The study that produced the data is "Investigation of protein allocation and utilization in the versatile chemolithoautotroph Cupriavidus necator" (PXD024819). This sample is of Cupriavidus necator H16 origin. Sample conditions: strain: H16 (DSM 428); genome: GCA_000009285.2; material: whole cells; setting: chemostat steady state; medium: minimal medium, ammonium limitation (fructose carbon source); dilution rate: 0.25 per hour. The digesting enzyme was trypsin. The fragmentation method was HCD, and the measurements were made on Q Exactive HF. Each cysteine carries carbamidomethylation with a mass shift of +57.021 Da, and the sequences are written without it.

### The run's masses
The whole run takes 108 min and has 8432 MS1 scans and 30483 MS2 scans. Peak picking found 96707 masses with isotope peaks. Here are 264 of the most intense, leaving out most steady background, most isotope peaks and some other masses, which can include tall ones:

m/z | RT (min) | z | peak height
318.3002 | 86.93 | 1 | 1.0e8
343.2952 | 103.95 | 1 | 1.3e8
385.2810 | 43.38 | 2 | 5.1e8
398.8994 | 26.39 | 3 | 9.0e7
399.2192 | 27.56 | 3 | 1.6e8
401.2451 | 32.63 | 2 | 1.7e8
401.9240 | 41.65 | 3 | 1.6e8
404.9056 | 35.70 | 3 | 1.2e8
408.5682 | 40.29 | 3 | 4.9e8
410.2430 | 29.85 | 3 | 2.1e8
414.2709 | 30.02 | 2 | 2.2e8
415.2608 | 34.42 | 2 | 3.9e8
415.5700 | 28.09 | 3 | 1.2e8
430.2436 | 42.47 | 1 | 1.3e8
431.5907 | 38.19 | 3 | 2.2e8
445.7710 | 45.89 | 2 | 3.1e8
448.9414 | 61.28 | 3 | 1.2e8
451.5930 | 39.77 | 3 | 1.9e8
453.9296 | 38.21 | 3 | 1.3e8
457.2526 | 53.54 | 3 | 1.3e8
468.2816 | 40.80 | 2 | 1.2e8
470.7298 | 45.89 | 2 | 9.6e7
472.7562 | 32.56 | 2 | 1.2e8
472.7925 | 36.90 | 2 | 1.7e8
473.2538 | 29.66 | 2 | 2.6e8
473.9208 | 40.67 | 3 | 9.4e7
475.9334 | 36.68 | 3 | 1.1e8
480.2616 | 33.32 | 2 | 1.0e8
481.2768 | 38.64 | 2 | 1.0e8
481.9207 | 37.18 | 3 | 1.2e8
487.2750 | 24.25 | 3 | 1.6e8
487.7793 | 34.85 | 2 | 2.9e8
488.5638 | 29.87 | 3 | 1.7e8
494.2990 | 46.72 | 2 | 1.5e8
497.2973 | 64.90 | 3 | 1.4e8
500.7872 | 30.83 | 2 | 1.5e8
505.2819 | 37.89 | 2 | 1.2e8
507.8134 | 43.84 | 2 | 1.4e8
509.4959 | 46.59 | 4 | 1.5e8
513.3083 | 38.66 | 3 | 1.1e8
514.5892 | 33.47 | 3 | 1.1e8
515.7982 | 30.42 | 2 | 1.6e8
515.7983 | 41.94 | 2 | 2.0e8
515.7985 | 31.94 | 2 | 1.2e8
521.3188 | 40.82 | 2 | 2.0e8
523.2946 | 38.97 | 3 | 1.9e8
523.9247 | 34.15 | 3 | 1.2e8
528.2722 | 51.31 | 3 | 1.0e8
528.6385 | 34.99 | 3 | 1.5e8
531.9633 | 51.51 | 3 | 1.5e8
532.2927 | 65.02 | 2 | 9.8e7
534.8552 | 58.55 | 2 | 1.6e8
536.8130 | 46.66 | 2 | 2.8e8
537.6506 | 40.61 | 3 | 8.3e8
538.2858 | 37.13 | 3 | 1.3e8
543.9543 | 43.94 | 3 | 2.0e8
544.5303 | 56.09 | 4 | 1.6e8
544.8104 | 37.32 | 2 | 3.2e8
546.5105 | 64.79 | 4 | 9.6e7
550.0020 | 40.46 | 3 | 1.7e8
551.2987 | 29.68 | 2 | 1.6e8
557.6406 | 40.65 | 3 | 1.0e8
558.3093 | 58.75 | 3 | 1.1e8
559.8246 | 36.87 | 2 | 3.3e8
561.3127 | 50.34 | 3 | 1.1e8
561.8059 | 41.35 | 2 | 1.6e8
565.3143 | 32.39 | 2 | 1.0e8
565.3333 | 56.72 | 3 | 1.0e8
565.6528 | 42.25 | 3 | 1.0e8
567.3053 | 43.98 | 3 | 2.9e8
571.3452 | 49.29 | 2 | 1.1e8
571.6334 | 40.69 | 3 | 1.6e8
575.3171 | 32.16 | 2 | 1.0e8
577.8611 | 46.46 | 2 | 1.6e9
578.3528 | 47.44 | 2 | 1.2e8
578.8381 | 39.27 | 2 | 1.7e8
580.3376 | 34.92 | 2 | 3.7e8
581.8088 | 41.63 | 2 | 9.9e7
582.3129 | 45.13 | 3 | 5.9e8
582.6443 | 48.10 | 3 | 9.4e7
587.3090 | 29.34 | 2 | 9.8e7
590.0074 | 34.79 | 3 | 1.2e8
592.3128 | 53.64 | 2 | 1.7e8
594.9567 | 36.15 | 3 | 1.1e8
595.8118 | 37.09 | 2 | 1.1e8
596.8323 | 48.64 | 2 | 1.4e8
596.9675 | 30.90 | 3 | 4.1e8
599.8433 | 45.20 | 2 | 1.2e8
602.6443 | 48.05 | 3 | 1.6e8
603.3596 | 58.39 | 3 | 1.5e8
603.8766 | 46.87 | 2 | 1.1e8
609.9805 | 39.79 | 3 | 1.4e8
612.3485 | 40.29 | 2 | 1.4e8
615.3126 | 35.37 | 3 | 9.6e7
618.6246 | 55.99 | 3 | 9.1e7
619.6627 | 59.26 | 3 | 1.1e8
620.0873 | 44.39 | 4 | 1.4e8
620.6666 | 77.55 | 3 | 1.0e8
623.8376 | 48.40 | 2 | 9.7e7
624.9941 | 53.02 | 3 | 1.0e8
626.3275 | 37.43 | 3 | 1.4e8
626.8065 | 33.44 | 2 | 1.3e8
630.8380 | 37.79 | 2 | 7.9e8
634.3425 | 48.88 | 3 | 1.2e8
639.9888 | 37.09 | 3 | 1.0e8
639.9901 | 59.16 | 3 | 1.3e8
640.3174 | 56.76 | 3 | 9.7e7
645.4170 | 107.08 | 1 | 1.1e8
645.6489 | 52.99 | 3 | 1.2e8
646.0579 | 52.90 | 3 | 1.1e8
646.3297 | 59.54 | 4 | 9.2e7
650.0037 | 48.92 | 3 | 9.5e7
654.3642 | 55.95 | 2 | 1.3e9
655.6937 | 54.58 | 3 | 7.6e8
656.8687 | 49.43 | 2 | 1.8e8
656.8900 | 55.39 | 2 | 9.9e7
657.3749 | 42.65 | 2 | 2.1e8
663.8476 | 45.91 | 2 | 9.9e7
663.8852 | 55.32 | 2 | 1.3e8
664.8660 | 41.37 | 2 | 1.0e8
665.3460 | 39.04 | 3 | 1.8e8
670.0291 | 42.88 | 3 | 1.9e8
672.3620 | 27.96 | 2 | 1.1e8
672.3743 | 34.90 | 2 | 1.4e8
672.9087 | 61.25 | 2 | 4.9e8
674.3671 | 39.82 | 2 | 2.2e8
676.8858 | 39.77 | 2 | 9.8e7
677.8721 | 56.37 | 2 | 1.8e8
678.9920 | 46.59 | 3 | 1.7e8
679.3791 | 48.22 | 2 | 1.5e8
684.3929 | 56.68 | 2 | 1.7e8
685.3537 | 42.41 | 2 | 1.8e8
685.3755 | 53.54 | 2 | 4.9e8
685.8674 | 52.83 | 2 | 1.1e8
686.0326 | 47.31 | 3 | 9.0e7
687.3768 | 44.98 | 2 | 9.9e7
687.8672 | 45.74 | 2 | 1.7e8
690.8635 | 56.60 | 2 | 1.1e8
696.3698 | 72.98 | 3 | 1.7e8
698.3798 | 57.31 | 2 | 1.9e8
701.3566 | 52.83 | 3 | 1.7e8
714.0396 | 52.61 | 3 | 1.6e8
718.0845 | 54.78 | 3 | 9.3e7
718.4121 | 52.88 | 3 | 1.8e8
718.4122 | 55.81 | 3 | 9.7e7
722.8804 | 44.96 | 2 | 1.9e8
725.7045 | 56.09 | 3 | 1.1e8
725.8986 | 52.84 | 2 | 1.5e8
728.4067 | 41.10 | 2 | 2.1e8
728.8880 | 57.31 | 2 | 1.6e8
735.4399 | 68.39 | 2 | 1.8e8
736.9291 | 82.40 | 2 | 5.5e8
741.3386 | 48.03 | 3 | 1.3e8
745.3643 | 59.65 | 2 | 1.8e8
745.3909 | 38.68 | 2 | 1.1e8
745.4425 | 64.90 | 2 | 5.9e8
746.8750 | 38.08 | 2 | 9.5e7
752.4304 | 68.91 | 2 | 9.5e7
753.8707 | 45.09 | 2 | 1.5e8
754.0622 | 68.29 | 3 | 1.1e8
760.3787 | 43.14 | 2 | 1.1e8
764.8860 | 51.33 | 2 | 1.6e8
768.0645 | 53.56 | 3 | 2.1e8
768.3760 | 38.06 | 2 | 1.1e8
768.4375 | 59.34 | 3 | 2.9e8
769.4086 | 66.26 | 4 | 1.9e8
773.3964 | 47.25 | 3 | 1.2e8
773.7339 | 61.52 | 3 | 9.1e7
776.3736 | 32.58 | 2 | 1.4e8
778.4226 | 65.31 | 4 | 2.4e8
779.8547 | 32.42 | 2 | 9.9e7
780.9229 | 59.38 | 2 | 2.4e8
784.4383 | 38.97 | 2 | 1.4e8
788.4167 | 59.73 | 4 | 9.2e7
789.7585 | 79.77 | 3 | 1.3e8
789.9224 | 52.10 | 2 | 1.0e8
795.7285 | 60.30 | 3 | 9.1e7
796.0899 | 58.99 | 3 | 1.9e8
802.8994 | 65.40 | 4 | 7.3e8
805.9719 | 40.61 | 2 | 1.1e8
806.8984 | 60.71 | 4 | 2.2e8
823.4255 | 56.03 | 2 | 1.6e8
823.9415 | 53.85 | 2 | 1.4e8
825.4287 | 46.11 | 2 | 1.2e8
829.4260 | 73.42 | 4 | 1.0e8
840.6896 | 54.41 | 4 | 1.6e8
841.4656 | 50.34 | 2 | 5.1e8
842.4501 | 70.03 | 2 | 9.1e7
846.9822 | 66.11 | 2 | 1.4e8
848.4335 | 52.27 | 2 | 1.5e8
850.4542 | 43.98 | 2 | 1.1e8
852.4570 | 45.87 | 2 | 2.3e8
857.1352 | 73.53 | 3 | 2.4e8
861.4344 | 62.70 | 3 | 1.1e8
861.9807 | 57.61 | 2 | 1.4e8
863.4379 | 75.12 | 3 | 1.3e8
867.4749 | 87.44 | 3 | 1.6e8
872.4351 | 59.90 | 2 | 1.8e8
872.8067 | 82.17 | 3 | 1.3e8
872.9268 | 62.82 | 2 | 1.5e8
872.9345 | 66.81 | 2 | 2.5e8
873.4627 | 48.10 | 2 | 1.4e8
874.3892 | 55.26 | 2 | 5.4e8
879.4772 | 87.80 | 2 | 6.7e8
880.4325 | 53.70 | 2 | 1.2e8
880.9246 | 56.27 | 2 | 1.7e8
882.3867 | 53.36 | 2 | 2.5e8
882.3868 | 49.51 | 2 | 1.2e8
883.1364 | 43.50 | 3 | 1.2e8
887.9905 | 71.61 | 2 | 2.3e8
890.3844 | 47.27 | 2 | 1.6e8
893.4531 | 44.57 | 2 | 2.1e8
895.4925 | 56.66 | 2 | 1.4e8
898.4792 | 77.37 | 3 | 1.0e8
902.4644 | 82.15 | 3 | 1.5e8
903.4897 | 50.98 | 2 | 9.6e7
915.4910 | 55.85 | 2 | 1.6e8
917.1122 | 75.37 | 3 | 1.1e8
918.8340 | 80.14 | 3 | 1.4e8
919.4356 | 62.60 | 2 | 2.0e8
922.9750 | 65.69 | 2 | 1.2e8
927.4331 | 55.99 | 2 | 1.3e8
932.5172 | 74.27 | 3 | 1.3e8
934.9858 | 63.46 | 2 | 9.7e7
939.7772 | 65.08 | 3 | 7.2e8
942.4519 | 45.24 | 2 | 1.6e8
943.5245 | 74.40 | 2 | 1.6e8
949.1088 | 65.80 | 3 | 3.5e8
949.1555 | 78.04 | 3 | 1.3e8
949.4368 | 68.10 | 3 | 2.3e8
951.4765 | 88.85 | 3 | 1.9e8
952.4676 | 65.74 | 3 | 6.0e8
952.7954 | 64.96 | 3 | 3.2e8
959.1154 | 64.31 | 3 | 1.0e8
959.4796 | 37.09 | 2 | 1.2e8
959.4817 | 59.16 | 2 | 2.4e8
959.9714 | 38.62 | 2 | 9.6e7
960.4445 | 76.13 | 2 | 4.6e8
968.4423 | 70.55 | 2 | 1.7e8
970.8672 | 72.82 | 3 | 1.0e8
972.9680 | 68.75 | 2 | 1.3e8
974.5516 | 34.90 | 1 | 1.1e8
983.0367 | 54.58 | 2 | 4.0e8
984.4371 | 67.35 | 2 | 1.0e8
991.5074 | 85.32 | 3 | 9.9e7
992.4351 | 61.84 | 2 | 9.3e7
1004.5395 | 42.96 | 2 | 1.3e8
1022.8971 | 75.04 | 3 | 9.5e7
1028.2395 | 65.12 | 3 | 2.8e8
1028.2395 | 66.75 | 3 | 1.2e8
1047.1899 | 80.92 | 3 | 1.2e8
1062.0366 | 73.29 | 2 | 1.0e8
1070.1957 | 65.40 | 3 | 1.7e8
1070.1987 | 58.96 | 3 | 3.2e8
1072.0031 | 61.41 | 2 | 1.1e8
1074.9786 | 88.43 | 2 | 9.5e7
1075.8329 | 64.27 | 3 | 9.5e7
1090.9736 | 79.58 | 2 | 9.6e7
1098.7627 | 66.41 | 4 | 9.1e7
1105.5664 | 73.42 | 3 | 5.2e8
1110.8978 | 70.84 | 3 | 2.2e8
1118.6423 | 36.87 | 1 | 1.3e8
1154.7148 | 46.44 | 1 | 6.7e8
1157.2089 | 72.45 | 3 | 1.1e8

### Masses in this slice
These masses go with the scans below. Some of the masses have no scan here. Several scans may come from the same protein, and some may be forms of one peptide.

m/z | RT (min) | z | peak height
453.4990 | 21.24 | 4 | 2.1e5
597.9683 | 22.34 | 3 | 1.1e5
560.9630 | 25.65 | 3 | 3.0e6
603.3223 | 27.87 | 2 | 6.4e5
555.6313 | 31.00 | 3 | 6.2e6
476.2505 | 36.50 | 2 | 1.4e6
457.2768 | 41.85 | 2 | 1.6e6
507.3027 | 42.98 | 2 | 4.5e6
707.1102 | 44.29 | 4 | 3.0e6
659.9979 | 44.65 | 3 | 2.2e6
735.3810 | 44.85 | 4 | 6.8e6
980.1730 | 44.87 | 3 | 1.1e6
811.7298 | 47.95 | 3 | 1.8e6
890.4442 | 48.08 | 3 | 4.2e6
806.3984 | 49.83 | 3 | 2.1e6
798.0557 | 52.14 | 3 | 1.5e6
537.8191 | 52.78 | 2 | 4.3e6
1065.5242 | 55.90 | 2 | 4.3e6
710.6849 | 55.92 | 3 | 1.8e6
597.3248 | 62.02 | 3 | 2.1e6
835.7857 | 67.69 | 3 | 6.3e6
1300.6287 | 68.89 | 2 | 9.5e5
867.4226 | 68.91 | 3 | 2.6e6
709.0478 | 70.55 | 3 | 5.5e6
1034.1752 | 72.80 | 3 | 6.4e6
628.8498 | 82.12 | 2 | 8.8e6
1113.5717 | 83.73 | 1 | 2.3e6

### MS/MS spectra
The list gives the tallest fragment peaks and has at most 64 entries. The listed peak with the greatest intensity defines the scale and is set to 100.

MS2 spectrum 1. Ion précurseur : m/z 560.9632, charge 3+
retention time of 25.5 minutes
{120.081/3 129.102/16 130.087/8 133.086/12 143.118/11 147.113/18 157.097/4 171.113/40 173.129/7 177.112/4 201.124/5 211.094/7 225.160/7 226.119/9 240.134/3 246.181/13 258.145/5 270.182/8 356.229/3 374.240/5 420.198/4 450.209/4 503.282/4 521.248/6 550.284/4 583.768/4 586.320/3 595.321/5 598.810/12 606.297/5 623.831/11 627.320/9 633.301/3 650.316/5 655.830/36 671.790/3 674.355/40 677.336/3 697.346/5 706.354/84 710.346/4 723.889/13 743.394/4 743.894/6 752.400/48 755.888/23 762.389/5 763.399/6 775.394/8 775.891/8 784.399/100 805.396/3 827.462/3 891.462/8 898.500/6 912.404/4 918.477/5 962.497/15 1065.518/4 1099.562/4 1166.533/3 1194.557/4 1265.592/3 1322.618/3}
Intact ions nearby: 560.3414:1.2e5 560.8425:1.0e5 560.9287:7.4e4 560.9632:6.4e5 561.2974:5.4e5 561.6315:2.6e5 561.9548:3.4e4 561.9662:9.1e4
Peptide candidates: {"IGVTGGPHAQIM[Oxidation]EQVK": "99%"}
Source protein: Lipoprotein (H16_A0813, Q0KDG1)
Peak assignments:
y1: 147.113
y2: 246.181
y3: 374.240
y4: 503.282
y5: 650.316
y6: 763.399
y7: 891.462
y8: 962.497
y9: 1099.562
y9 2+: 550.284
y10 2+: 598.810
y11 2+: 627.320
y12 2+: 655.830
y13 2+: 706.354
y14 2+: 755.888
y15 2+: 784.399
b2: 171.113
b3: 270.182
b10: 918.477
y1-H2O: 129.102
y1-NH3: 130.087
y3-H2O: 356.229
y5-CH4SO: 586.320
y7-CH4SO: 827.462
y8-CH4SO: 898.500
y11-CH4SO 2+: 595.321
y12-CH4SO 2+: 623.831
y13-CH4SO 2+: 674.355
y13-H2O 2+: 697.346
y14-CH4SO 2+: 723.889
y15-CH4SO 2+: 752.400
y15-H2O 2+: 775.394
y15-NH3 2+: 775.891
a2: 143.118
internal GV: 157.097
internal VT-CO: 173.129
internal VT: 201.124
internal GVT-H2O: 240.134
internal GVT: 258.145

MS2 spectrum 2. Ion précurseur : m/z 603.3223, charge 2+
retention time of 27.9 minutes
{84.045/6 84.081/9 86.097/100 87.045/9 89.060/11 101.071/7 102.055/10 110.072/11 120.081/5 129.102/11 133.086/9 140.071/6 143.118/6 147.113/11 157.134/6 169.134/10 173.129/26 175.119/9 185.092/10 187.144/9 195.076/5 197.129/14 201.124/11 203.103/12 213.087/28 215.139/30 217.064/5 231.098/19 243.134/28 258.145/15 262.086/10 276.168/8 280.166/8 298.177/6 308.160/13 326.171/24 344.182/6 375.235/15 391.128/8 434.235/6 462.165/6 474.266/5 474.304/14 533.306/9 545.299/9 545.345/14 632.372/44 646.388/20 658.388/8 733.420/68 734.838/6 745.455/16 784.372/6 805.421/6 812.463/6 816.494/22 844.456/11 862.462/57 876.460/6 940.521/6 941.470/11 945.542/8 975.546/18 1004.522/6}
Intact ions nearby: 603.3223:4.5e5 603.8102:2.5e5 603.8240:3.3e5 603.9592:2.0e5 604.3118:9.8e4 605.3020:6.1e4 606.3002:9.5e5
Peptide candidates: {"ETIETSAVVTR": "99%"}
Source protein: Protein nucleotidyltransferase YdiU (ydiU, Q0KBH1)
Peak assignments:
y1: 175.119
y2: 276.168
y3: 375.235
y4: 474.304
y5: 545.345
y6: 632.372
y7: 733.420
y8: 862.462
y9: 975.546
b2: 231.098
b3: 344.182
y8-H2O: 844.456
b2-H2O: 213.087
b3-H2O: 326.171
a1: 102.055
a2: 203.103
internal VT-CO: 173.129
internal TI-CO: 187.144
internal TI-H2O: 197.129
internal VT: 201.124
internal TI: 215.139
internal IE: 243.134
internal SAV: 258.145
Imm-E-H2O: 84.045
Imm-L/I: 86.097

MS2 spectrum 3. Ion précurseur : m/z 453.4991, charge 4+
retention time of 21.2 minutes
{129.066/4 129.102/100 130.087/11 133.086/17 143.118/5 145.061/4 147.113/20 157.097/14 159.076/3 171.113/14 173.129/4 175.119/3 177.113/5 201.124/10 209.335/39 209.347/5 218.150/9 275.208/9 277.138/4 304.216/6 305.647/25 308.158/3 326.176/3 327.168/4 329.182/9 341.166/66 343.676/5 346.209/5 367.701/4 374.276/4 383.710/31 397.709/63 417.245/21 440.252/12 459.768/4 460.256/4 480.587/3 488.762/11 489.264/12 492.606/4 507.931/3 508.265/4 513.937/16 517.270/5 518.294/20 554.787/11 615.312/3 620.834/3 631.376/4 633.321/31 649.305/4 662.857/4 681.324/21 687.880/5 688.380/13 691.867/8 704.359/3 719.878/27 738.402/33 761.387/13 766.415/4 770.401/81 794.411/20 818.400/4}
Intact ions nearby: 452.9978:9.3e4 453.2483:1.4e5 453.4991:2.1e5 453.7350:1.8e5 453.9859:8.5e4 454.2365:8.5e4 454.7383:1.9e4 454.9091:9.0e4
Peptide candidates: {"IGVTGGPHAQIM[Oxidation]EQVKK via the M+2 peak": "99%"}
Source protein: Lipoprotein (H16_A0813, Q0KDG1)
Peak assignments:
y1: 147.113
y2: 275.208
y3: 374.276
y5: 631.376
y11 2+: 662.857
y13 2+: 719.878
y14 2+: 770.401
y14 3+: 513.937
b2: 171.113
y1-H2O: 129.102
y1-NH3: 130.087
y6-NH3: 761.387
y13-CH4SO 2+: 687.880
y14-CH4SO 2+: 738.402
a2: 143.118
y13-CH4SO 2+ isotope: 688.380

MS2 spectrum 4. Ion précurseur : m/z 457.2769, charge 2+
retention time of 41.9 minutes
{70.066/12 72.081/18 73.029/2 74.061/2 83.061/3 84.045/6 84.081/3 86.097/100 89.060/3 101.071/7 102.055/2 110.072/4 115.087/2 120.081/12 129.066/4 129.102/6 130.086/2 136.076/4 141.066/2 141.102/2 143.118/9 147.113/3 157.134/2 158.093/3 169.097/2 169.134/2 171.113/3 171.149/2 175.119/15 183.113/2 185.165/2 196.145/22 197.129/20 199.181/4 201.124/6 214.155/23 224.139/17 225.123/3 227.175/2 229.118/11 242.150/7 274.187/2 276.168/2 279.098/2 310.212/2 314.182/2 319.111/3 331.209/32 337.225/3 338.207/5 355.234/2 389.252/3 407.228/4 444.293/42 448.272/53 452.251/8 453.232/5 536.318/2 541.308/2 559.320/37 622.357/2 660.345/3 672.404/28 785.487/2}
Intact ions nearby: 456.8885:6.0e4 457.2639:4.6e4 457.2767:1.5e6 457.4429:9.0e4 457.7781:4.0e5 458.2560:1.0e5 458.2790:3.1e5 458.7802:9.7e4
Peptide candidates: {"QLLDIGVR": "99%"}
Source protein: Hydroxypyruvate/pyruvate aldolase (H16_B1180, Q0K203)
Peak assignments:
y1: 175.119
y2: 274.187
y3: 331.209
y4: 444.293
y5: 559.320
y6: 672.404
y7: 785.487
b2: 242.150
b3: 355.234
y1-NH3: 158.093
y3-NH3: 314.182
y5-H2O: 541.308
b2-H2O: 224.139
b2-NH3: 225.123
b3-H2O: 337.225
b3-NH3: 338.207
b4-H2O: 452.251
b4-NH3: 453.232
b6-H2O: 622.357
a1: 101.071
a2: 214.155
p-H2O 2+: 448.272
internal IG-CO: 143.118
internal IG: 171.113
internal LL-CO: 199.181
internal LD-CO: 201.124
internal LL: 227.175
internal LD: 229.118
Imm-V: 72.081
Imm-Q-NH3: 84.045
Imm-L/I: 86.097

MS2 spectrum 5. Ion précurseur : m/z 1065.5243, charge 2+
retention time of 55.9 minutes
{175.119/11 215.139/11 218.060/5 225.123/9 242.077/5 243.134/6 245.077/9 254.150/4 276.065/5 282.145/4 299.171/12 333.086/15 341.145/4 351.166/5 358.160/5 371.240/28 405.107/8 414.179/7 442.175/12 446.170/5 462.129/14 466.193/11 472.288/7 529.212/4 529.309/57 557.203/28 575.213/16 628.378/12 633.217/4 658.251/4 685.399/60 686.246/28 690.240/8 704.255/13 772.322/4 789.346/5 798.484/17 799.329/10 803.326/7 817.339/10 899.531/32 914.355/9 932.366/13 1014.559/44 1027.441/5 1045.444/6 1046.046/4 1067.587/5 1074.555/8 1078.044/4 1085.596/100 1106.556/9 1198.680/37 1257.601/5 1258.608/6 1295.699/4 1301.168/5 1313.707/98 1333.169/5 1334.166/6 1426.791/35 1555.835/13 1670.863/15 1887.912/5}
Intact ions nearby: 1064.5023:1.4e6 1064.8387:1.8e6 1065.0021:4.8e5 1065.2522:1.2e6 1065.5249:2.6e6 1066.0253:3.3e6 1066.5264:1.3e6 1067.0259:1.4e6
Peptide candidates: {"ELGCDEIDIADTIGVGTPVR": "99%"}
Source protein: hydroxymethylglutaryl-CoA lyase (H16_A0186, Q0KF83)
Peak assignments:
y1: 175.119
y3: 371.240
y4: 472.288
y5: 529.309
y6: 628.378
y7: 685.399
y8: 798.484
y9: 899.531
y10: 1014.559
y11: 1085.596
y12: 1198.680
y13: 1313.707
y14: 1426.791
y15: 1555.835
y16: 1670.863
y18: 1887.912
b2: 243.134
b5: 575.213
b6: 704.255
b7: 817.339
b8: 932.366
b9: 1045.444
y11-H2O: 1067.587
y13-H2O: 1295.699
b2-H2O: 225.123
b3-H2O: 282.145
b4-H2O: 442.175
b5-H2O: 557.203
b6-H2O: 686.246
b7-H2O: 799.329
b8-H2O: 914.355
b9-H2O: 1027.441
a2: 215.139
a7: 789.346
internal GC: 218.060
internal DE: 245.077
internal CD: 276.065
internal GCD: 333.086
internal DEI: 358.160
internal CDE: 405.107
internal LGCD: 446.170
internal GCDE: 462.129

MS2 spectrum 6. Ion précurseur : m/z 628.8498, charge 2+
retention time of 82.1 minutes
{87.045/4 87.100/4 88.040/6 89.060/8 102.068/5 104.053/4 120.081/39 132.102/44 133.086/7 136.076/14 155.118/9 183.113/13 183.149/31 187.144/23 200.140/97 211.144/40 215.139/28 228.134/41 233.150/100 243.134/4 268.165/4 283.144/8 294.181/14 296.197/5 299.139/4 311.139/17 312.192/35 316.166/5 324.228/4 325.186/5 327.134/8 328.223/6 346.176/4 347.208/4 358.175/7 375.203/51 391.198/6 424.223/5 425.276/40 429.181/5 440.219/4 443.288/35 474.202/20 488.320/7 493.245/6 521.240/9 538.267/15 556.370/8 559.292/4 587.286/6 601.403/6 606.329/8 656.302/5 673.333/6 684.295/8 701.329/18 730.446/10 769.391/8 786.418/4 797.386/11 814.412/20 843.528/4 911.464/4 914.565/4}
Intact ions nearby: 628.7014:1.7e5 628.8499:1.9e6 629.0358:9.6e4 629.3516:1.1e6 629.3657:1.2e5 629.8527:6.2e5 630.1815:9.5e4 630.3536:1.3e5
Peptide candidates: no confident match

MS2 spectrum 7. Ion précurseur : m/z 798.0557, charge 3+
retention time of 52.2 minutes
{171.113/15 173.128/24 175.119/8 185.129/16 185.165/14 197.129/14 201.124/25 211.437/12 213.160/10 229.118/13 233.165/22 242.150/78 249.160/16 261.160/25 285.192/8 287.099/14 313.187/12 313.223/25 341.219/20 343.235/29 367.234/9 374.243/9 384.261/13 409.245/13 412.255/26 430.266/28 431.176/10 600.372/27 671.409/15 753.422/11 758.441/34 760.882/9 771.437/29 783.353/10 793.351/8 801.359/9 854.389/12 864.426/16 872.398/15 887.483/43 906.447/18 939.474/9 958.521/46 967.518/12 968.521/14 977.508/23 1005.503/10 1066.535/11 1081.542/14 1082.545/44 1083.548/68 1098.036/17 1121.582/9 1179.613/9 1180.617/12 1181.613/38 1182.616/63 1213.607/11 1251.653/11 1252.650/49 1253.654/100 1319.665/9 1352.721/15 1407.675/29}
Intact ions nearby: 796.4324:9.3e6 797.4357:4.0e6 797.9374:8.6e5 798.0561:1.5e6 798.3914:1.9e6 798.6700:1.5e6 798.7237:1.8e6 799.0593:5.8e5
Peptide candidates: {"SLDDLDAAAIN[Deamidated]GNYAESAGLSPVK": "80%", "SLDDLDAAAINGN[Deamidated]YAESAGLSPVK": "10%"}
Source protein: Lipoprotein (H16_A0813, Q0KDG1)
Peak assignments (first sequence):
y3: 343.235
y4: 430.266
y6: 600.372
y7: 671.409
y8: 758.441
y9: 887.483
y10: 958.521
y11: 1121.582
y14: 1407.675
y15 2+: 760.882
b2: 201.124
b4: 431.176
b8: 801.359
b9: 872.398
y4-H2O: 412.255
b8-H2O: 783.353
b9-H2O: 854.389
a2: 173.128
internal AGL: 242.150
internal N[Deamidated]GN: 287.099

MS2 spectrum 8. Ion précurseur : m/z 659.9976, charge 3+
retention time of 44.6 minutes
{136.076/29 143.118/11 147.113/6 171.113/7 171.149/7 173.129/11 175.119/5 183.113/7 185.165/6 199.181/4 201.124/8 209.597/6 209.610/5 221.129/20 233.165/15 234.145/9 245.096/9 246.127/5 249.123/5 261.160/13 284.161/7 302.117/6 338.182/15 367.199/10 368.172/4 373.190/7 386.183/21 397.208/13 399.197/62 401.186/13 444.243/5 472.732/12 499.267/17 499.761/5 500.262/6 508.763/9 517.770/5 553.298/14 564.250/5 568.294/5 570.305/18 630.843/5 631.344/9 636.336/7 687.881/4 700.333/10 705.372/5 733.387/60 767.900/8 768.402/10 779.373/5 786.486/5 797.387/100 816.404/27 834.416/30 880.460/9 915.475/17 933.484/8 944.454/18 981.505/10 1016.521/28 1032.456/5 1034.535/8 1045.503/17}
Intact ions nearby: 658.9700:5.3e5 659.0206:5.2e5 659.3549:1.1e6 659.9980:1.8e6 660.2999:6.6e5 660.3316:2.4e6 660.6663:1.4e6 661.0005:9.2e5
Peptide candidates: {"FTHIAYTVTFPM[Oxidation]GVYSK": "99%"}
Source protein: Lipoprotein (H16_A0813, Q0KDG1)
Peak assignments:
y1: 147.113
y2: 234.145
y3: 397.208
y5: 553.298
y6: 700.333
y7: 797.387
y7 2+: 399.197
y8: 944.454
y8 2+: 472.732
y9: 1045.503
b2: 249.123
b3: 386.183
b4: 499.267
b5: 570.305
b7: 834.416
b8: 933.484
b9: 1034.535
b9 2+: 517.770
y6-CH4SO: 636.336
y7-CH4SO: 733.387
y7-H2O: 779.373
y7-CH4SO 2+: 367.199
y8-CH4SO: 880.460
y9-CH4SO: 981.505
b3-H2O: 368.172
b7-H2O: 816.404
b8-H2O: 915.475
b9-H2O: 1016.521
b9-H2O 2+: 508.763
a2: 221.129
internal TV-CO: 173.129
internal TV-H2O: 183.113
internal TV: 201.124
internal PM[Oxidation]: 245.096
internal PM[Oxidation]G: 302.117
internal PM[Oxidation]GV: 401.186
internal PM[Oxidation]GVY: 564.250
Imm-Y: 136.076

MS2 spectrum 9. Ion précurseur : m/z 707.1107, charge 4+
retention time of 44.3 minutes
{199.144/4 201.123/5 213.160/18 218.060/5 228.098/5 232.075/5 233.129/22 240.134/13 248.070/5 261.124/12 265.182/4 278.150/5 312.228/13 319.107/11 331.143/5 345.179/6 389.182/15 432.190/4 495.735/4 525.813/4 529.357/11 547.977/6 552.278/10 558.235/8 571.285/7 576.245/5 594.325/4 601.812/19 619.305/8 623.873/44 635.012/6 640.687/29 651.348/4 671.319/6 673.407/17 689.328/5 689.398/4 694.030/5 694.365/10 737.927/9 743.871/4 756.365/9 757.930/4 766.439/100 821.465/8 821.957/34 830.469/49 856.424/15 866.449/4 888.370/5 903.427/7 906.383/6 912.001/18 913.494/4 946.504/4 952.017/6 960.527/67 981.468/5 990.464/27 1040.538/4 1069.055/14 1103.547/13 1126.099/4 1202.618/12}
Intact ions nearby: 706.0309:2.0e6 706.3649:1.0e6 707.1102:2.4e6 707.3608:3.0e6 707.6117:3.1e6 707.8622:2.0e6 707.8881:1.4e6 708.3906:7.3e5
Peptide candidates: {"GSISCALGCPYQGEVPVHAVVDVVRR": "99%"}
Source protein: hydroxymethylglutaryl-CoA lyase (H16_A0186, Q0KF83)
Peak assignments:
y4: 529.357
y4 2+: 265.182
y9 2+: 525.813
y11 2+: 623.873
y12 2+: 673.407
y13 2+: 737.927
y14 2+: 766.439
y15 2+: 830.469
y16 2+: 912.001
y17 2+: 960.527
y17 3+: 640.687
y18 2+: 1040.538
y18 3+: 694.030
y19 2+: 1069.055
b4: 345.179
b6: 576.245
b7: 689.328
b9: 906.383
y14-NH3 2+: 757.930
y15-H2O 2+: 821.465
y15-NH3 2+: 821.957
y17-NH3 2+: 952.017
b3-H2O: 240.134
b6-H2O: 558.235
b7-H2O: 671.319
b9-H2O: 888.370
internal VV: 199.144
internal SI: 201.123
internal GC: 218.060
internal CA: 232.075
internal PY-CO: 233.129
internal SC: 248.070
internal PY: 261.124
internal SCA: 319.107
internal LGC: 331.143
internal PYQ: 389.182
internal ISCA: 432.190
y18 3+ isotope: 694.365

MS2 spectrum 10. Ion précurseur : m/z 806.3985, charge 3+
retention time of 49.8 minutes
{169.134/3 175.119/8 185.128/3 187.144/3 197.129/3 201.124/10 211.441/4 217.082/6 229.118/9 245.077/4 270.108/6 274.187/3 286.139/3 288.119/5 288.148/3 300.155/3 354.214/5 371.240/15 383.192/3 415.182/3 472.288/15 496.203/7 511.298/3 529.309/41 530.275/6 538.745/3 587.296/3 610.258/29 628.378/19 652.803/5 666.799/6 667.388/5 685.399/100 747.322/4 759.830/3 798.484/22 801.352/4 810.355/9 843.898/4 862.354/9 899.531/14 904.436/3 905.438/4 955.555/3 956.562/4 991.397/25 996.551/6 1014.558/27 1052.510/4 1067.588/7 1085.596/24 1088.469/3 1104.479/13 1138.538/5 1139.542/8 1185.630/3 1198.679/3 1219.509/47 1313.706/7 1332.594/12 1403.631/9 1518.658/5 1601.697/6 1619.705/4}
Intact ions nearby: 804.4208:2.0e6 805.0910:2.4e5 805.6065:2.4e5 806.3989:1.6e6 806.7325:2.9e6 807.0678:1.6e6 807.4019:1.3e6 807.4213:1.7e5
Compared with scan 5, the neutral mass is about 287.14 Da heavier. The peaks in common include scan 5's y6, y7, y8, y9, y10, y11, y12 and y13. Shifted by that mass: that scan's b2 to 530.275 (b4 here), b5 to 862.354 (b7 here), b6 to 991.397 (b8 here), b7 to 1104.479 (b9 here), b8 to 1219.509 (b10 here).
Peptide candidates: {"MRELGCDEIDIADTIGVGTPVR": "99%"}
Source protein: hydroxymethylglutaryl-CoA lyase (H16_A0186, Q0KF83)
Peak assignments:
y1: 175.119
y2: 274.187
y3: 371.240
y4: 472.288
y5: 529.309
y6: 628.378
y7: 685.399
y8: 798.484
y9: 899.531
y10: 1014.558
y11: 1085.596
y12: 1198.679
y13: 1313.706
b2: 288.148
b4: 530.275
b5: 587.296
b6: 747.322
b7: 862.354
b8: 991.397
b8 2+: 496.203
b9: 1104.479
b10: 1219.509
b10 2+: 610.258
b11: 1332.594
b11 2+: 666.799
b12: 1403.631
b13: 1518.658
b13 2+: 759.830
b14: 1619.705
b14 2+: 810.355
y3-NH3: 354.214
y5-H2O: 511.298
y7-H2O: 667.388
y10-H2O: 996.551
y11-H2O: 1067.588
b14-H2O: 1601.697
b14-H2O 2+: 801.352
internal PV-CO: 169.134
internal IA: 185.128
internal PV: 197.129
internal ID-CO: 201.124
internal DT: 217.082
internal ID: 229.118
internal DE: 245.077
internal ADT-H2O: 270.108
internal ADT: 288.119
internal ELG: 300.155
internal DIAD: 415.182

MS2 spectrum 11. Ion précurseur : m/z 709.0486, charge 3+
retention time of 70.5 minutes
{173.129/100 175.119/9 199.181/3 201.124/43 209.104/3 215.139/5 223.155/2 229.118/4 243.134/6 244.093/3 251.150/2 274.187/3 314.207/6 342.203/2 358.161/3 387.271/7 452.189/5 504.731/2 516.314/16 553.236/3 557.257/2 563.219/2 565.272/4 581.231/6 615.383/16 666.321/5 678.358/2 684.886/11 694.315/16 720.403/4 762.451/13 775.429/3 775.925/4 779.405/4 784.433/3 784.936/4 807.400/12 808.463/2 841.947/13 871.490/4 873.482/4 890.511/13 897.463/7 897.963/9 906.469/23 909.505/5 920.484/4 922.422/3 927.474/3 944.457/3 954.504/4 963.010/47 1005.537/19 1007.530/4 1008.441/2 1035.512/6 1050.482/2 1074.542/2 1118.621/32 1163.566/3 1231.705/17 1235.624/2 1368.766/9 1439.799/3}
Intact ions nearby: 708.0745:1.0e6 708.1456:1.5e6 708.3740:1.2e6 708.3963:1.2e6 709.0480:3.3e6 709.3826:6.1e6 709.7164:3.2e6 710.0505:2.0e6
Peptide candidates: {"SLLEDQAHILDQFVELVR": "99%"}
Source protein: Nuclease SbcCD subunit D (sbcD, Q0K4S8)
Peak assignments:
y1: 175.119
y2: 274.187
y3: 387.271
y4: 516.314
y5: 615.383
y6: 762.451
y7: 890.511
y8: 1005.537
y9: 1118.621
y10: 1231.705
y11: 1368.766
y11 2+: 684.886
y12: 1439.799
y12 2+: 720.403
y13 2+: 784.433
y14 2+: 841.947
y15 2+: 906.469
y16 2+: 963.010
b2: 201.124
b3: 314.207
b11: 1235.624
y7-NH3: 873.482
y13-H2O 2+: 775.429
y13-NH3 2+: 775.925
y15-H2O 2+: 897.463
y15-NH3 2+: 897.963
y16-NH3 2+: 954.504
a2: 173.129
internal AH: 209.104
internal LE-CO: 215.139
internal HI-CO: 223.155
internal LD: 229.118
internal LE: 243.134
internal DQ: 244.093
internal HI: 251.150
internal ILD: 342.203
internal LED: 358.161
internal DQAH: 452.189
y13 2+ isotope: 784.936

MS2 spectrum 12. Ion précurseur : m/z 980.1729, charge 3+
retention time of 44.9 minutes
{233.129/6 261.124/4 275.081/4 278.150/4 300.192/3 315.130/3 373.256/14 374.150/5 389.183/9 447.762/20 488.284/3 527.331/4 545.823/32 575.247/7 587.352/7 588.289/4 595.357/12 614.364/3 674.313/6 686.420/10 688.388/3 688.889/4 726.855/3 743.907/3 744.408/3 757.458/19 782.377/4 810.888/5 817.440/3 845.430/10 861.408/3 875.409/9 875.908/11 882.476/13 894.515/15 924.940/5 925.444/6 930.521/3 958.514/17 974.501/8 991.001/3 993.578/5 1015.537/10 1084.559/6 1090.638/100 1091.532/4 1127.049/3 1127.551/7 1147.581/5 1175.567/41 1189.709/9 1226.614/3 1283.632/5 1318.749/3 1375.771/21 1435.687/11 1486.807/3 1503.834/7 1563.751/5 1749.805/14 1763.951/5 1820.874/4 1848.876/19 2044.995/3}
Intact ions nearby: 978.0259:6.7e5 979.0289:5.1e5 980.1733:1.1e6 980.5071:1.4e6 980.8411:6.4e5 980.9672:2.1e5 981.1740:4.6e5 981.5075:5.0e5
Peptide candidates: {"LRGSISCALGCPYQGEVPVHAVVDVVR": "99%"}
Source protein: hydroxymethylglutaryl-CoA lyase (H16_A0186, Q0KF83)
Peak assignments:
y3: 373.256
y4: 488.284
y5: 587.352
y6: 686.420
y7: 757.458
y8: 894.515
y8 2+: 447.762
y9: 993.578
y10: 1090.638
y10 2+: 545.823
y11: 1189.709
y11 2+: 595.357
y12: 1318.749
y13: 1375.771
y13 2+: 688.388
y14: 1503.834
y16: 1763.951
y16 2+: 882.476
y18 2+: 991.001
b5: 527.331
b6: 614.364
b8: 845.430
b9: 958.514
b10: 1015.537
b11: 1175.567
b11 2+: 588.289
b13: 1435.687
b14: 1563.751
b14 2+: 782.377
b15 2+: 810.888
b16: 1749.805
b16 2+: 875.409
b17: 1848.876
b17 2+: 924.940
b19: 2044.995
b20 2+: 1091.532
b21 2+: 1127.049
b24 2+: 1283.632
y14-NH3: 1486.807
y14-NH3 2+: 743.907
a8: 817.440
a9: 930.521
a17: 1820.874
p-NH3 3+: 974.501
internal PY-CO: 233.129
internal PY: 261.124
internal QGE: 315.130
internal PYQ: 389.183
internal PYQGE: 575.247
internal PYQGEV: 674.313
y13 2+ isotope: 688.889
y14-NH3 2+ isotope: 744.408
b16 2+ isotope: 875.908
b17 2+ isotope: 925.444
b21 2+ isotope: 1127.551

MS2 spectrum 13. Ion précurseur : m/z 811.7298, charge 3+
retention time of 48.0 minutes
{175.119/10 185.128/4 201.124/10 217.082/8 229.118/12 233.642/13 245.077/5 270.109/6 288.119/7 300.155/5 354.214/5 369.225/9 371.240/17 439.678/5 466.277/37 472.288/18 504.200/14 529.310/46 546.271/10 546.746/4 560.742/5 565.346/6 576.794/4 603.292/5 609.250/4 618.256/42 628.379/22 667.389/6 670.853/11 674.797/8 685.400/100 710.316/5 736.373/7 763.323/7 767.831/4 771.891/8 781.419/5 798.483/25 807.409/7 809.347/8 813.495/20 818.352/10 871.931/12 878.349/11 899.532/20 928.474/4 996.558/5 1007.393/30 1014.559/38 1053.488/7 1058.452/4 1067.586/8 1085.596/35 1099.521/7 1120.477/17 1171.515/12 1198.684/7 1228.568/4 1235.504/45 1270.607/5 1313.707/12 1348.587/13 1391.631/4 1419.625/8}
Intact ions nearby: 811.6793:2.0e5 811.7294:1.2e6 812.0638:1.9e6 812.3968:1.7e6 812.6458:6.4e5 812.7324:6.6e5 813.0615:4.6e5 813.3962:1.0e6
Relative to scan 10, this peptide measures about 15.99 Da heavier. The peaks in common include scan 10's y6, y7, y8, y9, y10, y11, y12 and y13. Moved by the same mass: that scan's b4 to 546.271, b5 to 603.292, b6 to 763.323, b7 to 878.349, b8 to 1007.393.
Peptide candidates: {"M[Oxidation]RELGCDEIDIADTIGVGTPVR": "99%"}
Source protein: hydroxymethylglutaryl-CoA lyase (H16_A0186, Q0KF83)
Peak assignments:
y1: 175.119
y3: 371.240
y4: 472.288
y5: 529.310
y6: 628.379
y7: 685.400
y8: 798.483
y9: 899.532
y10: 1014.559
y11: 1085.596
y12: 1198.684
y13: 1313.707
b4: 546.271
b5: 603.292
b6: 763.323
b7: 878.349
b7 2+: 439.678
b8: 1007.393
b8 2+: 504.200
b9: 1120.477
b9 2+: 560.742
b10: 1235.504
b10 2+: 618.256
b11: 1348.587
b11 2+: 674.797
b12: 1419.625
b12 2+: 710.316
b13 2+: 767.831
b14 2+: 818.352
y3-NH3: 354.214
y7-H2O: 667.389
y11-H2O: 1067.586
b10-H2O 2+: 609.250
b14-H2O 2+: 809.347
a12: 1391.631
internal IA: 185.128
internal ID-CO: 201.124
internal DT: 217.082
internal ID: 229.118
internal DE: 245.077
internal ADT-H2O: 270.109
internal ADT: 288.119
internal ELG: 300.155

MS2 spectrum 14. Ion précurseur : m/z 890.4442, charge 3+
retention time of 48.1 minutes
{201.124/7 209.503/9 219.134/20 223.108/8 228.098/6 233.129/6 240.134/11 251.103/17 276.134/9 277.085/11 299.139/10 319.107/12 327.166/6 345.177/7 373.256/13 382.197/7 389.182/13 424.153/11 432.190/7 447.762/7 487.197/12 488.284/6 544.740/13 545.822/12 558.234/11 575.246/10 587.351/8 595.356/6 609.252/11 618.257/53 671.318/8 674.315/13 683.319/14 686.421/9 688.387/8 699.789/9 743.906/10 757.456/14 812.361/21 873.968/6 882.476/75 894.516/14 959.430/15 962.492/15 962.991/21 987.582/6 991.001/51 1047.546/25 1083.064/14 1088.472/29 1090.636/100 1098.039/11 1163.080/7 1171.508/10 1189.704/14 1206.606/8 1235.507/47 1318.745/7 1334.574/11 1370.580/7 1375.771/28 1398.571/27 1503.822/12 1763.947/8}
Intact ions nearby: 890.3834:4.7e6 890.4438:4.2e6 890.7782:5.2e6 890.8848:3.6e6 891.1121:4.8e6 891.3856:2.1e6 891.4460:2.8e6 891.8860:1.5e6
Relative to scan 9, this peptide measures about 156.10 Da lighter. The peaks in common include that scan's b4. Shifted by that mass, divided by the ion's charge: that scan's y4 to 373.256 (y3 here), y9 2+ to 447.762 (y8 2+ here), y11 2+ to 545.822 (y10 2+ here), y12 2+ to 595.356 (y11 2+ here), y14 2+ to 688.387 (y13 2+ here).
Peptide candidates: {"GSISCALGCPYQGEVPVHAVVDVVR": "99%"}
Source protein: hydroxymethylglutaryl-CoA lyase (H16_A0186, Q0KF83)
Peak assignments:
y3: 373.256
y4: 488.284
y5: 587.351
y6: 686.421
y7: 757.456
y8: 894.516
y8 2+: 447.762
y10: 1090.636
y10 2+: 545.822
y11: 1189.704
y11 2+: 595.356
y12: 1318.745
y13: 1375.771
y13 2+: 688.387
y14: 1503.822
y16: 1763.947
y16 2+: 882.476
y17 2+: 962.492
y18 2+: 991.001
y19 2+: 1047.546
y20 2+: 1083.064
y21 2+: 1163.080
b4: 345.177
y14-NH3 2+: 743.906
y16-NH3 2+: 873.968
b3-H2O: 240.134
b4-H2O: 327.166
b5-H2O: 487.197
b6-H2O: 558.234
b7-H2O: 671.318
internal SI: 201.124
internal SCA: 319.107
internal PYQ: 389.182
internal ISCA: 432.190
internal PYQGE: 575.246
internal PYQGEV: 674.315
y17 2+ isotope: 962.991
Looks chimeric with: M[Oxidation]TTHPVEFEM[Oxidation]YYSL/2 at m/z 890.38, with y2 219.134, y3 382.197, b6 683.319, b7 812.361, b8 959.430, b9 1088.472, b10 1235.507, b11 1398.571

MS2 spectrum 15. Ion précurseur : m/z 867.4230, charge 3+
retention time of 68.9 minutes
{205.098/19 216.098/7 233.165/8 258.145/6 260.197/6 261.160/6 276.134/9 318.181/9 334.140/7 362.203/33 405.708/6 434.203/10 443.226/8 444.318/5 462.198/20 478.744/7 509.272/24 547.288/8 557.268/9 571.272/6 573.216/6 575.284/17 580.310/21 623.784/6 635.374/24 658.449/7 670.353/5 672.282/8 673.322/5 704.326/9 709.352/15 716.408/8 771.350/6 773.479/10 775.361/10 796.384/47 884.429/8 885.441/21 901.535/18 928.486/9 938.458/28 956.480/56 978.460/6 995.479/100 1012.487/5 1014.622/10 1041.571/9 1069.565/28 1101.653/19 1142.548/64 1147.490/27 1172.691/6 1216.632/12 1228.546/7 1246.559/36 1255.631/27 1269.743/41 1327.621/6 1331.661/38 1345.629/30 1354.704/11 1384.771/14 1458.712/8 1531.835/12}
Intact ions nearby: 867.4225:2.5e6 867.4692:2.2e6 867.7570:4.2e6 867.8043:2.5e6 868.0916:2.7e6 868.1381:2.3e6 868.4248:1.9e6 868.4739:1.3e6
Peptide candidates: {"GFEGAIEAGADEVVIFGAASEAFSQK": "99%"}
Source protein: hydroxymethylglutaryl-CoA lyase (H16_A0186, Q0KF83)
Peak assignments:
y3: 362.203
y4: 509.272
y5: 580.310
y6: 709.352
y7: 796.384
y9: 938.458
y10: 995.479
y11: 1142.548
y12: 1255.631
y13: 1354.704
b2: 205.098
b3: 334.140
b5: 462.198
b6: 575.284
b7: 704.326
b8: 775.361
b12: 1147.490
b13: 1246.559
b14: 1345.629
b15: 1458.712
y2-NH3: 258.145
y10-NH3: 978.460
b6-H2O: 557.268
b13-H2O: 1228.546
b14-H2O: 1327.621
a5: 434.203
a6: 547.288
internal SQ: 216.098
internal IF-CO: 233.165
internal IF: 261.160
internal FGA: 276.134
internal IFG: 318.181

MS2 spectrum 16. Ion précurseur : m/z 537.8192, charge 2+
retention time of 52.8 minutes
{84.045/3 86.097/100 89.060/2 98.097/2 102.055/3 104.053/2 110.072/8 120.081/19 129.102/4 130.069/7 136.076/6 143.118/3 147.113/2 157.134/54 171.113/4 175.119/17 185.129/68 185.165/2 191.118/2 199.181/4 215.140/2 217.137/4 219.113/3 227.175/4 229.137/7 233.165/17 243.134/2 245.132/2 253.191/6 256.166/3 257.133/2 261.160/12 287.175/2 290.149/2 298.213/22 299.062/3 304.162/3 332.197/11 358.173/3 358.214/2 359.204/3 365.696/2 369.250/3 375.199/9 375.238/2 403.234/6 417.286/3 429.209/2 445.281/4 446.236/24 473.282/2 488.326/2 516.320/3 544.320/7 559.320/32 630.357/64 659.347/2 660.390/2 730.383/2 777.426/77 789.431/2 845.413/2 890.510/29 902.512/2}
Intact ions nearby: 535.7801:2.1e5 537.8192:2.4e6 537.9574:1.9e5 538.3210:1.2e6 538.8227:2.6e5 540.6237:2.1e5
Peptide candidates: {"ALLFALAAER": "99%"}
Source protein: Uncharacterized protein (H16_B1154, Q0K229)
Peak assignments:
y1: 175.119
y2: 304.162
y3: 375.199
y4: 446.236
y5: 559.320
y6: 630.357
y7: 777.426
y8: 890.510
b2: 185.129
b3: 298.213
b4: 445.281
b5: 516.320
y3-NH3: 358.173
y4-NH3: 429.209
a2: 157.134
a4: 417.286
a5: 488.326
internal FA-CO: 191.118
internal LL-CO: 199.181
internal FA: 219.113
internal LL: 227.175
internal LF-CO: 233.165
internal ALA: 256.166
internal LF: 261.160
internal LFA: 332.197
internal FALA: 403.234
Imm-E-H2O: 84.045
Imm-L/I: 86.097
Imm-E: 102.055
Imm-F: 120.081

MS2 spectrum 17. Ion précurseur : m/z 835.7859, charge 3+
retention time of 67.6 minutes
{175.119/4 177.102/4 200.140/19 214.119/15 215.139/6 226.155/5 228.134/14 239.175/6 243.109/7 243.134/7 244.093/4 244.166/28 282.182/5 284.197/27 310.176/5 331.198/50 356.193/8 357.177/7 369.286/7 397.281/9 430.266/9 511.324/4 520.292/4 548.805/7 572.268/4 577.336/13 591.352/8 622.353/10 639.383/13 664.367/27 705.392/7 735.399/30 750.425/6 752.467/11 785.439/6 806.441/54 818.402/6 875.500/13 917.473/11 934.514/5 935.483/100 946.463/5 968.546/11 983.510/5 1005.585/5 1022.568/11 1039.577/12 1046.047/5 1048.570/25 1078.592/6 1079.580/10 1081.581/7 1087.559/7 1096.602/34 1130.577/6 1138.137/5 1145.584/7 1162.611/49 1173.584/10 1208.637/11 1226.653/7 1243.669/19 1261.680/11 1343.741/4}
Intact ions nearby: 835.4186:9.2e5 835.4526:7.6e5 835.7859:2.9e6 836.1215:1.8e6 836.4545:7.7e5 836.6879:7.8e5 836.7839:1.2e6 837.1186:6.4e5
Peptide candidates: {"VALINQLTDAGFVNIEAASFVSPK via the M+1 peak": "99%"}
Source protein: hydroxymethylglutaryl-CoA lyase (H16_A0186, Q0KF83)
Peak assignments:
y2: 244.166
y3: 331.198
y4: 430.266
y5: 577.336
y6: 664.367
y7: 735.399
y8: 806.441
y9: 935.483
y10: 1048.570
y11: 1162.611
y12: 1261.680
b3: 284.197
b4: 397.281
b5: 511.324
b6: 639.383
b7: 752.467
b9: 968.546
b10: 1039.577
b11: 1096.602
b12: 1243.669
y2-H2O: 226.155
y9-H2O: 917.473
y11-NH3: 1145.584
b6-NH3: 622.353
b11-H2O: 1078.592
b11-NH3: 1079.580
b12-NH3: 1226.653
a4: 369.286
internal IN-CO: 200.140
internal VN: 214.119
internal LT: 215.139
internal IN: 228.134
internal NQ: 243.109
internal IE: 243.134
internal DAG: 244.093
internal INQ: 356.193
internal NIE: 357.177

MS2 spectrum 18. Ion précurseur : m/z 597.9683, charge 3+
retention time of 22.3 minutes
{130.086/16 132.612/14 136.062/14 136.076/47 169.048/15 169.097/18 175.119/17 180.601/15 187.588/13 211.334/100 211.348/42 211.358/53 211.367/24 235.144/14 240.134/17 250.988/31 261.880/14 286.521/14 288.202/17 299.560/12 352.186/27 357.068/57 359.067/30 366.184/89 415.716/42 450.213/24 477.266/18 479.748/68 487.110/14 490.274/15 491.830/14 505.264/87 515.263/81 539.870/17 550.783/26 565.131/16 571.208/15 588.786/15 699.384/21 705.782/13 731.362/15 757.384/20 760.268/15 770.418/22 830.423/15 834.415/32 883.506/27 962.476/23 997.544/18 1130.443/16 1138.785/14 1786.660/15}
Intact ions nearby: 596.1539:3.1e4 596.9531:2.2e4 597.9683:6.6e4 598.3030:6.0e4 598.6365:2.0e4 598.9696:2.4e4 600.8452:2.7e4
Peptide candidates: {"GRPGHPEVQAAIEGAM[Oxidation]R": "99%"}
Source protein: Hydroxypyruvate/pyruvate aldolase (H16_B1180, Q0K203)
Peak assignments:
y1: 175.119
y4: 450.213
y8: 834.415
y9: 962.476
b5: 505.264
b7: 731.362
b7 2+: 366.184
b8: 830.423
b8 2+: 415.716
b9 2+: 479.748
b10 2+: 515.263
b11 2+: 550.783
y7-CH4SO: 699.384
y8-CH4SO: 770.418
y10-CH4SO: 997.544
a5: 477.266

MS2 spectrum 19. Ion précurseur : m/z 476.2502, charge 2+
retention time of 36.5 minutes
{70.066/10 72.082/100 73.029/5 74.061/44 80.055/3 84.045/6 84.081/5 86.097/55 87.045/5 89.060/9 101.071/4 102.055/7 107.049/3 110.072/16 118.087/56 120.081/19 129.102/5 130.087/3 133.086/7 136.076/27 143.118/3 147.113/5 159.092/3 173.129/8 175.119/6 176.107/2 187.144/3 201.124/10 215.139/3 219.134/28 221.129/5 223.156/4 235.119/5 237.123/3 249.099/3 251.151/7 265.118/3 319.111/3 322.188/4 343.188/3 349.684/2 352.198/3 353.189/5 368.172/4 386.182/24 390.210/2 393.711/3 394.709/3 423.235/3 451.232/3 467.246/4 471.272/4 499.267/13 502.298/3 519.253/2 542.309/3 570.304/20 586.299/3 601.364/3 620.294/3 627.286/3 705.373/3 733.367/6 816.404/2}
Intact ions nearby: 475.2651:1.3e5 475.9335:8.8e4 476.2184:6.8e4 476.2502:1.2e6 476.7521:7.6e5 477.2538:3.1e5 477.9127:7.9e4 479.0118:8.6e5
Relative to scan 8, this peptide measures about 1026.49 Da lighter. The peaks in common include scan 8's b3, b4 and b5.
Peptide candidates: {"FTHIAYTV": "99%"}
Source protein: Lipoprotein (H16_A0813, Q0KDG1)
Peak assignments:
y1: 118.087
y2: 219.134
b3: 386.182
b4: 499.267
b5: 570.304
b6: 733.367
y2-H2O: 201.124
y6-H2O 2+: 343.188
y7-H2O 2+: 393.711
b3-H2O: 368.172
b7-H2O: 816.404
a2: 221.129
a4: 471.272
a5: 542.309
a6: 705.373
p-H2O 2+: 467.246
internal HI-CO: 223.156
internal YT-CO: 237.123
internal HI: 251.151
internal YT: 265.118
internal HIA: 322.188
internal THI: 352.198
internal THIA: 423.235
Imm-V: 72.082
Imm-T: 74.061
Imm-L/I: 86.097
Imm-H: 110.072
Imm-F: 120.081
Imm-Y: 136.076

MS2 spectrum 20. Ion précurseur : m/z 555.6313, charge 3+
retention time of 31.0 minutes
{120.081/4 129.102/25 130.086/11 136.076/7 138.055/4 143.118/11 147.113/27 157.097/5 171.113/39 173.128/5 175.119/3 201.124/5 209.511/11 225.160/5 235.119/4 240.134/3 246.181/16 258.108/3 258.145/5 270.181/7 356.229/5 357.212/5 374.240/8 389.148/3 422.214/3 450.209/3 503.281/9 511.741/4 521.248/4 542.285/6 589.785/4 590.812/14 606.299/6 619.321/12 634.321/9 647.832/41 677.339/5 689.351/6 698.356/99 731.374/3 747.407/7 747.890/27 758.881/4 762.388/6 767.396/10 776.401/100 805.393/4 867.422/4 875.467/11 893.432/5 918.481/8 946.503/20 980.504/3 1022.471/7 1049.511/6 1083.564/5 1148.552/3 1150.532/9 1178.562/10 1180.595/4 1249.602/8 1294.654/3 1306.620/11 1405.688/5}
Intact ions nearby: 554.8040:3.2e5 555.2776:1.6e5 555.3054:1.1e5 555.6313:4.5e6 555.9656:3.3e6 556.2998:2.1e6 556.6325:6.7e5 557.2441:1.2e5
Relative to scan 1, this peptide measures about 16.00 Da lighter. The peaks in common include that scan's b2, b3, b10, y1, y2, y3 and y4. Shifted by that mass: that scan's y5 to 634.321, y6 to 747.407, y7 to 875.467, y8 to 946.503, y9 to 1083.564.
Peptide candidates: {"IGVTGGPHAQIMEQVK": "99%"}
Source protein: Lipoprotein (H16_A0813, Q0KDG1)
Peak assignments:
y1: 147.113
y2: 246.181
y3: 374.240
y4: 503.281
y5: 634.321
y6: 747.407
y7: 875.467
y8: 946.503
y9: 1083.564
y9 2+: 542.285
y10 2+: 590.812
y11 2+: 619.321
y12: 1294.654
y12 2+: 647.832
y13 2+: 698.356
y14 2+: 747.890
y15 2+: 776.401
b2: 171.113
b3: 270.181
b10: 918.481
y1-H2O: 129.102
y1-NH3: 130.086
y3-H2O: 356.229
y3-NH3: 357.212
y13-H2O 2+: 689.351
y15-H2O 2+: 767.396
a2: 143.118
internal GV: 157.097
internal VT-CO: 173.128
internal VT: 201.124
internal PH: 235.119
internal GVT-H2O: 240.134
internal EQ: 258.108
internal GVT: 258.145
internal MEQ: 389.148

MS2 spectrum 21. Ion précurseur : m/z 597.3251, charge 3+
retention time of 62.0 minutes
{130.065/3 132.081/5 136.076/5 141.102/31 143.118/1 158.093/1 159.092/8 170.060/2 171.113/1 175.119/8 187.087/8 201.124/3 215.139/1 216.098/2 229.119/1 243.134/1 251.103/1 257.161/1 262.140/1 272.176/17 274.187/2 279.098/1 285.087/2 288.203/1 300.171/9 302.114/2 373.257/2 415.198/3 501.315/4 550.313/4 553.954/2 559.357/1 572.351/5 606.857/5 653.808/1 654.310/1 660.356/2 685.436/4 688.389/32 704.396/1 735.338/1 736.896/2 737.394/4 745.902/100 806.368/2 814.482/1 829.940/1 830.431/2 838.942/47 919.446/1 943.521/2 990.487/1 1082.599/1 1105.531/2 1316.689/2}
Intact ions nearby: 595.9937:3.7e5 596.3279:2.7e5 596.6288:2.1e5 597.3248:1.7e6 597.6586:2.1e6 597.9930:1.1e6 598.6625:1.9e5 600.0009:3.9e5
Peptide candidates: {"LWDYLREELAQVVR": "99%"}
Source protein: Fused uroporphyrinogen-III synthase HemD/membrane protein HemX (hemXD, Q0K7M6)
Peak assignments:
y1: 175.119
y2: 274.187
y3: 373.257
y4: 501.315
y5: 572.351
y6: 685.436
y7: 814.482
y8: 943.521
y9 2+: 550.313
y10 2+: 606.857
y11 2+: 688.389
y12 2+: 745.902
y13 2+: 838.942
b2: 300.171
b3: 415.198
b8: 1105.531
y1-NH3: 158.093
y2-NH3: 257.161
y9-NH3: 1082.599
y12-H2O 2+: 736.896
y12-NH3 2+: 737.394
y13-H2O 2+: 829.940
a2: 272.176
internal EL-CO: 215.139
internal EL: 243.134
internal DY-CO: 251.103
internal DY: 279.098
internal WD: 302.114
Imm-Y: 136.076
Imm-W: 159.092

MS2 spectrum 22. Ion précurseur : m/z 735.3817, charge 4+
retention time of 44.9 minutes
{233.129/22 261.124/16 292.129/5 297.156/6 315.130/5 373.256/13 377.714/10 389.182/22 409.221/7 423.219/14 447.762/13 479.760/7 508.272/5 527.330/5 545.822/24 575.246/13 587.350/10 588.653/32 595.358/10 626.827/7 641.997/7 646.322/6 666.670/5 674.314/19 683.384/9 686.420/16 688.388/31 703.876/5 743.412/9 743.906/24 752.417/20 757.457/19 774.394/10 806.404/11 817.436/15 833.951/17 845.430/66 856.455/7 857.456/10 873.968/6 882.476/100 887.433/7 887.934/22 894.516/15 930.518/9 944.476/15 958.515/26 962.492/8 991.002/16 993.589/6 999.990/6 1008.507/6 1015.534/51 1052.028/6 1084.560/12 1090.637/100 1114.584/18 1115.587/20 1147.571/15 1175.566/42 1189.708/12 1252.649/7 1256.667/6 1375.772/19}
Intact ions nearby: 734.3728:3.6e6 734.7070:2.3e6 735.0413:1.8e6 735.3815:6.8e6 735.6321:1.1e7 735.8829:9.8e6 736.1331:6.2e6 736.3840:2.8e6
Same neutral mass as scan 12, in a different charge state and at about the same time. Recurring here: that scan's y10, y10 2+, y11, y11 2+, y13, y13 2+, y16 2+ and y18 2+.
Peptide candidates: {"LRGSISCALGCPYQGEVPVHAVVDVVR": "99%"}
Source protein: hydroxymethylglutaryl-CoA lyase (H16_A0186, Q0KF83)
Peak assignments:
y3: 373.256
y5: 587.350
y6: 686.420
y7: 757.457
y8: 894.516
y8 2+: 447.762
y9: 993.589
y10: 1090.637
y10 2+: 545.822
y11: 1189.708
y11 2+: 595.358
y13: 1375.772
y13 2+: 688.388
y14 2+: 752.417
y15 2+: 833.951
y16 2+: 882.476
y16 3+: 588.653
y17 2+: 962.492
y17 3+: 641.997
y18 2+: 991.002
b5: 527.330
b7: 774.394
b8: 845.430
b8 2+: 423.219
b9: 958.515
b9 2+: 479.760
b10: 1015.534
b10 2+: 508.272
b11: 1175.566
y14-H2O 2+: 743.412
y14-NH3 2+: 743.906
y16-NH3 2+: 873.968
a8: 817.436
a9: 930.518
a11: 1147.571
internal PY-CO: 233.129
internal PY: 261.124
internal YQ: 292.129
internal QGE: 315.130
internal PYQ: 389.182
internal PYQGE: 575.246
internal PYQGEV: 674.314

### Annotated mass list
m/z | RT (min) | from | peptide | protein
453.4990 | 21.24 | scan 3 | IGVTGGPHAQIM[Oxidation]EQVKK via the M+2 peak | Lipoprotein (Q0KDG1)
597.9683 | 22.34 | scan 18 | GRPGHPEVQAAIEGAM[Oxidation]R | H16_B1180
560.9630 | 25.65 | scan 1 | IGVTGGPHAQIM[Oxidation]EQVK | Lipoprotein (Q0KDG1)
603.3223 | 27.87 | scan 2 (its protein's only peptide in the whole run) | ETIETSAVVTR | ydiU (rests on one peptide)
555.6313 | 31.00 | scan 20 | IGVTGGPHAQIMEQVK | Lipoprotein (Q0KDG1)
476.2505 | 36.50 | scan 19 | FTHIAYTV | Lipoprotein (Q0KDG1)
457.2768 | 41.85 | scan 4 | QLLDIGVR | H16_B1180
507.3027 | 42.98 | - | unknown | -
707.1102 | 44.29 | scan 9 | GSISCALGCPYQGEVPVHAVVDVVRR | hydroxymethylglutaryl-CoA lyase (Q0KF83)
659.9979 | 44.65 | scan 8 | FTHIAYTVTFPM[Oxidation]GVYSK | Lipoprotein (Q0KDG1)
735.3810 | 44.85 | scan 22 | LRGSISCALGCPYQGEVPVHAVVDVVR | hydroxymethylglutaryl-CoA lyase (Q0KF83)
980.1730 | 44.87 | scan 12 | LRGSISCALGCPYQGEVPVHAVVDVVR | hydroxymethylglutaryl-CoA lyase (Q0KF83)
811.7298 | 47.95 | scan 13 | M[Oxidation]RELGCDEIDIADTIGVGTPVR | hydroxymethylglutaryl-CoA lyase (Q0KF83)
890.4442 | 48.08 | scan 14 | GSISCALGCPYQGEVPVHAVVDVVR | hydroxymethylglutaryl-CoA lyase (Q0KF83)
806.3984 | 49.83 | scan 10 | MRELGCDEIDIADTIGVGTPVR | hydroxymethylglutaryl-CoA lyase (Q0KF83)
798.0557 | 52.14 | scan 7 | SLDDLDAAAIN[Deamidated]GNYAESAGLSPVK (uncertain) | Lipoprotein (Q0KDG1)
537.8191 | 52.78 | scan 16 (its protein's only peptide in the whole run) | ALLFALAAER | Uncharacterized protein (Q0K229) (rests on one peptide)
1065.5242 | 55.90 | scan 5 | ELGCDEIDIADTIGVGTPVR | hydroxymethylglutaryl-CoA lyase (Q0KF83)
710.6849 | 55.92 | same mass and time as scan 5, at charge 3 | ELGCDEIDIADTIGVGTPVR | hydroxymethylglutaryl-CoA lyase (Q0KF83)
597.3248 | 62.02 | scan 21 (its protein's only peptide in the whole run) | LWDYLREELAQVVR | hemXD (rests on one peptide)
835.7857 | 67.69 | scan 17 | VALINQLTDAGFVNIEAASFVSPK via the M+1 peak | hydroxymethylglutaryl-CoA lyase (Q0KF83)
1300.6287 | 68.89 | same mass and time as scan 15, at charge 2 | GFEGAIEAGADEVVIFGAASEAFSQK | hydroxymethylglutaryl-CoA lyase (Q0KF83)
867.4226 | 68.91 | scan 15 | GFEGAIEAGADEVVIFGAASEAFSQK | hydroxymethylglutaryl-CoA lyase (Q0KF83)
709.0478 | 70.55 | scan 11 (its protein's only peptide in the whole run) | SLLEDQAHILDQFVELVR | sbcD (rests on one peptide)
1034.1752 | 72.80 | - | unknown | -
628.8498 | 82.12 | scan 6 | unknown | -
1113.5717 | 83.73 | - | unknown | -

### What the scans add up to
- Scans 1, 3, 7, 8, 19 and 20: 5 peptides of Lipoprotein (H16_A0813, Q0KDG1). These scans cover residues 32-48, 99-115 and 186-209 of its 265 residues.
- Scans 4 and 18: 2 peptides of Hydroxypyruvate/pyruvate aldolase (H16_B1180, Q0K203). These scans cover residues 83-90 and 186-202 of its 269 residues.
- Scans 5, 9, 10, 12, 13, 14, 15, 17 and 22: 7 peptides of hydroxymethylglutaryl-CoA lyase (H16_A0186, Q0KF83). These scans cover residues 31-54, 86-111 and 138-187 of its 311 residues.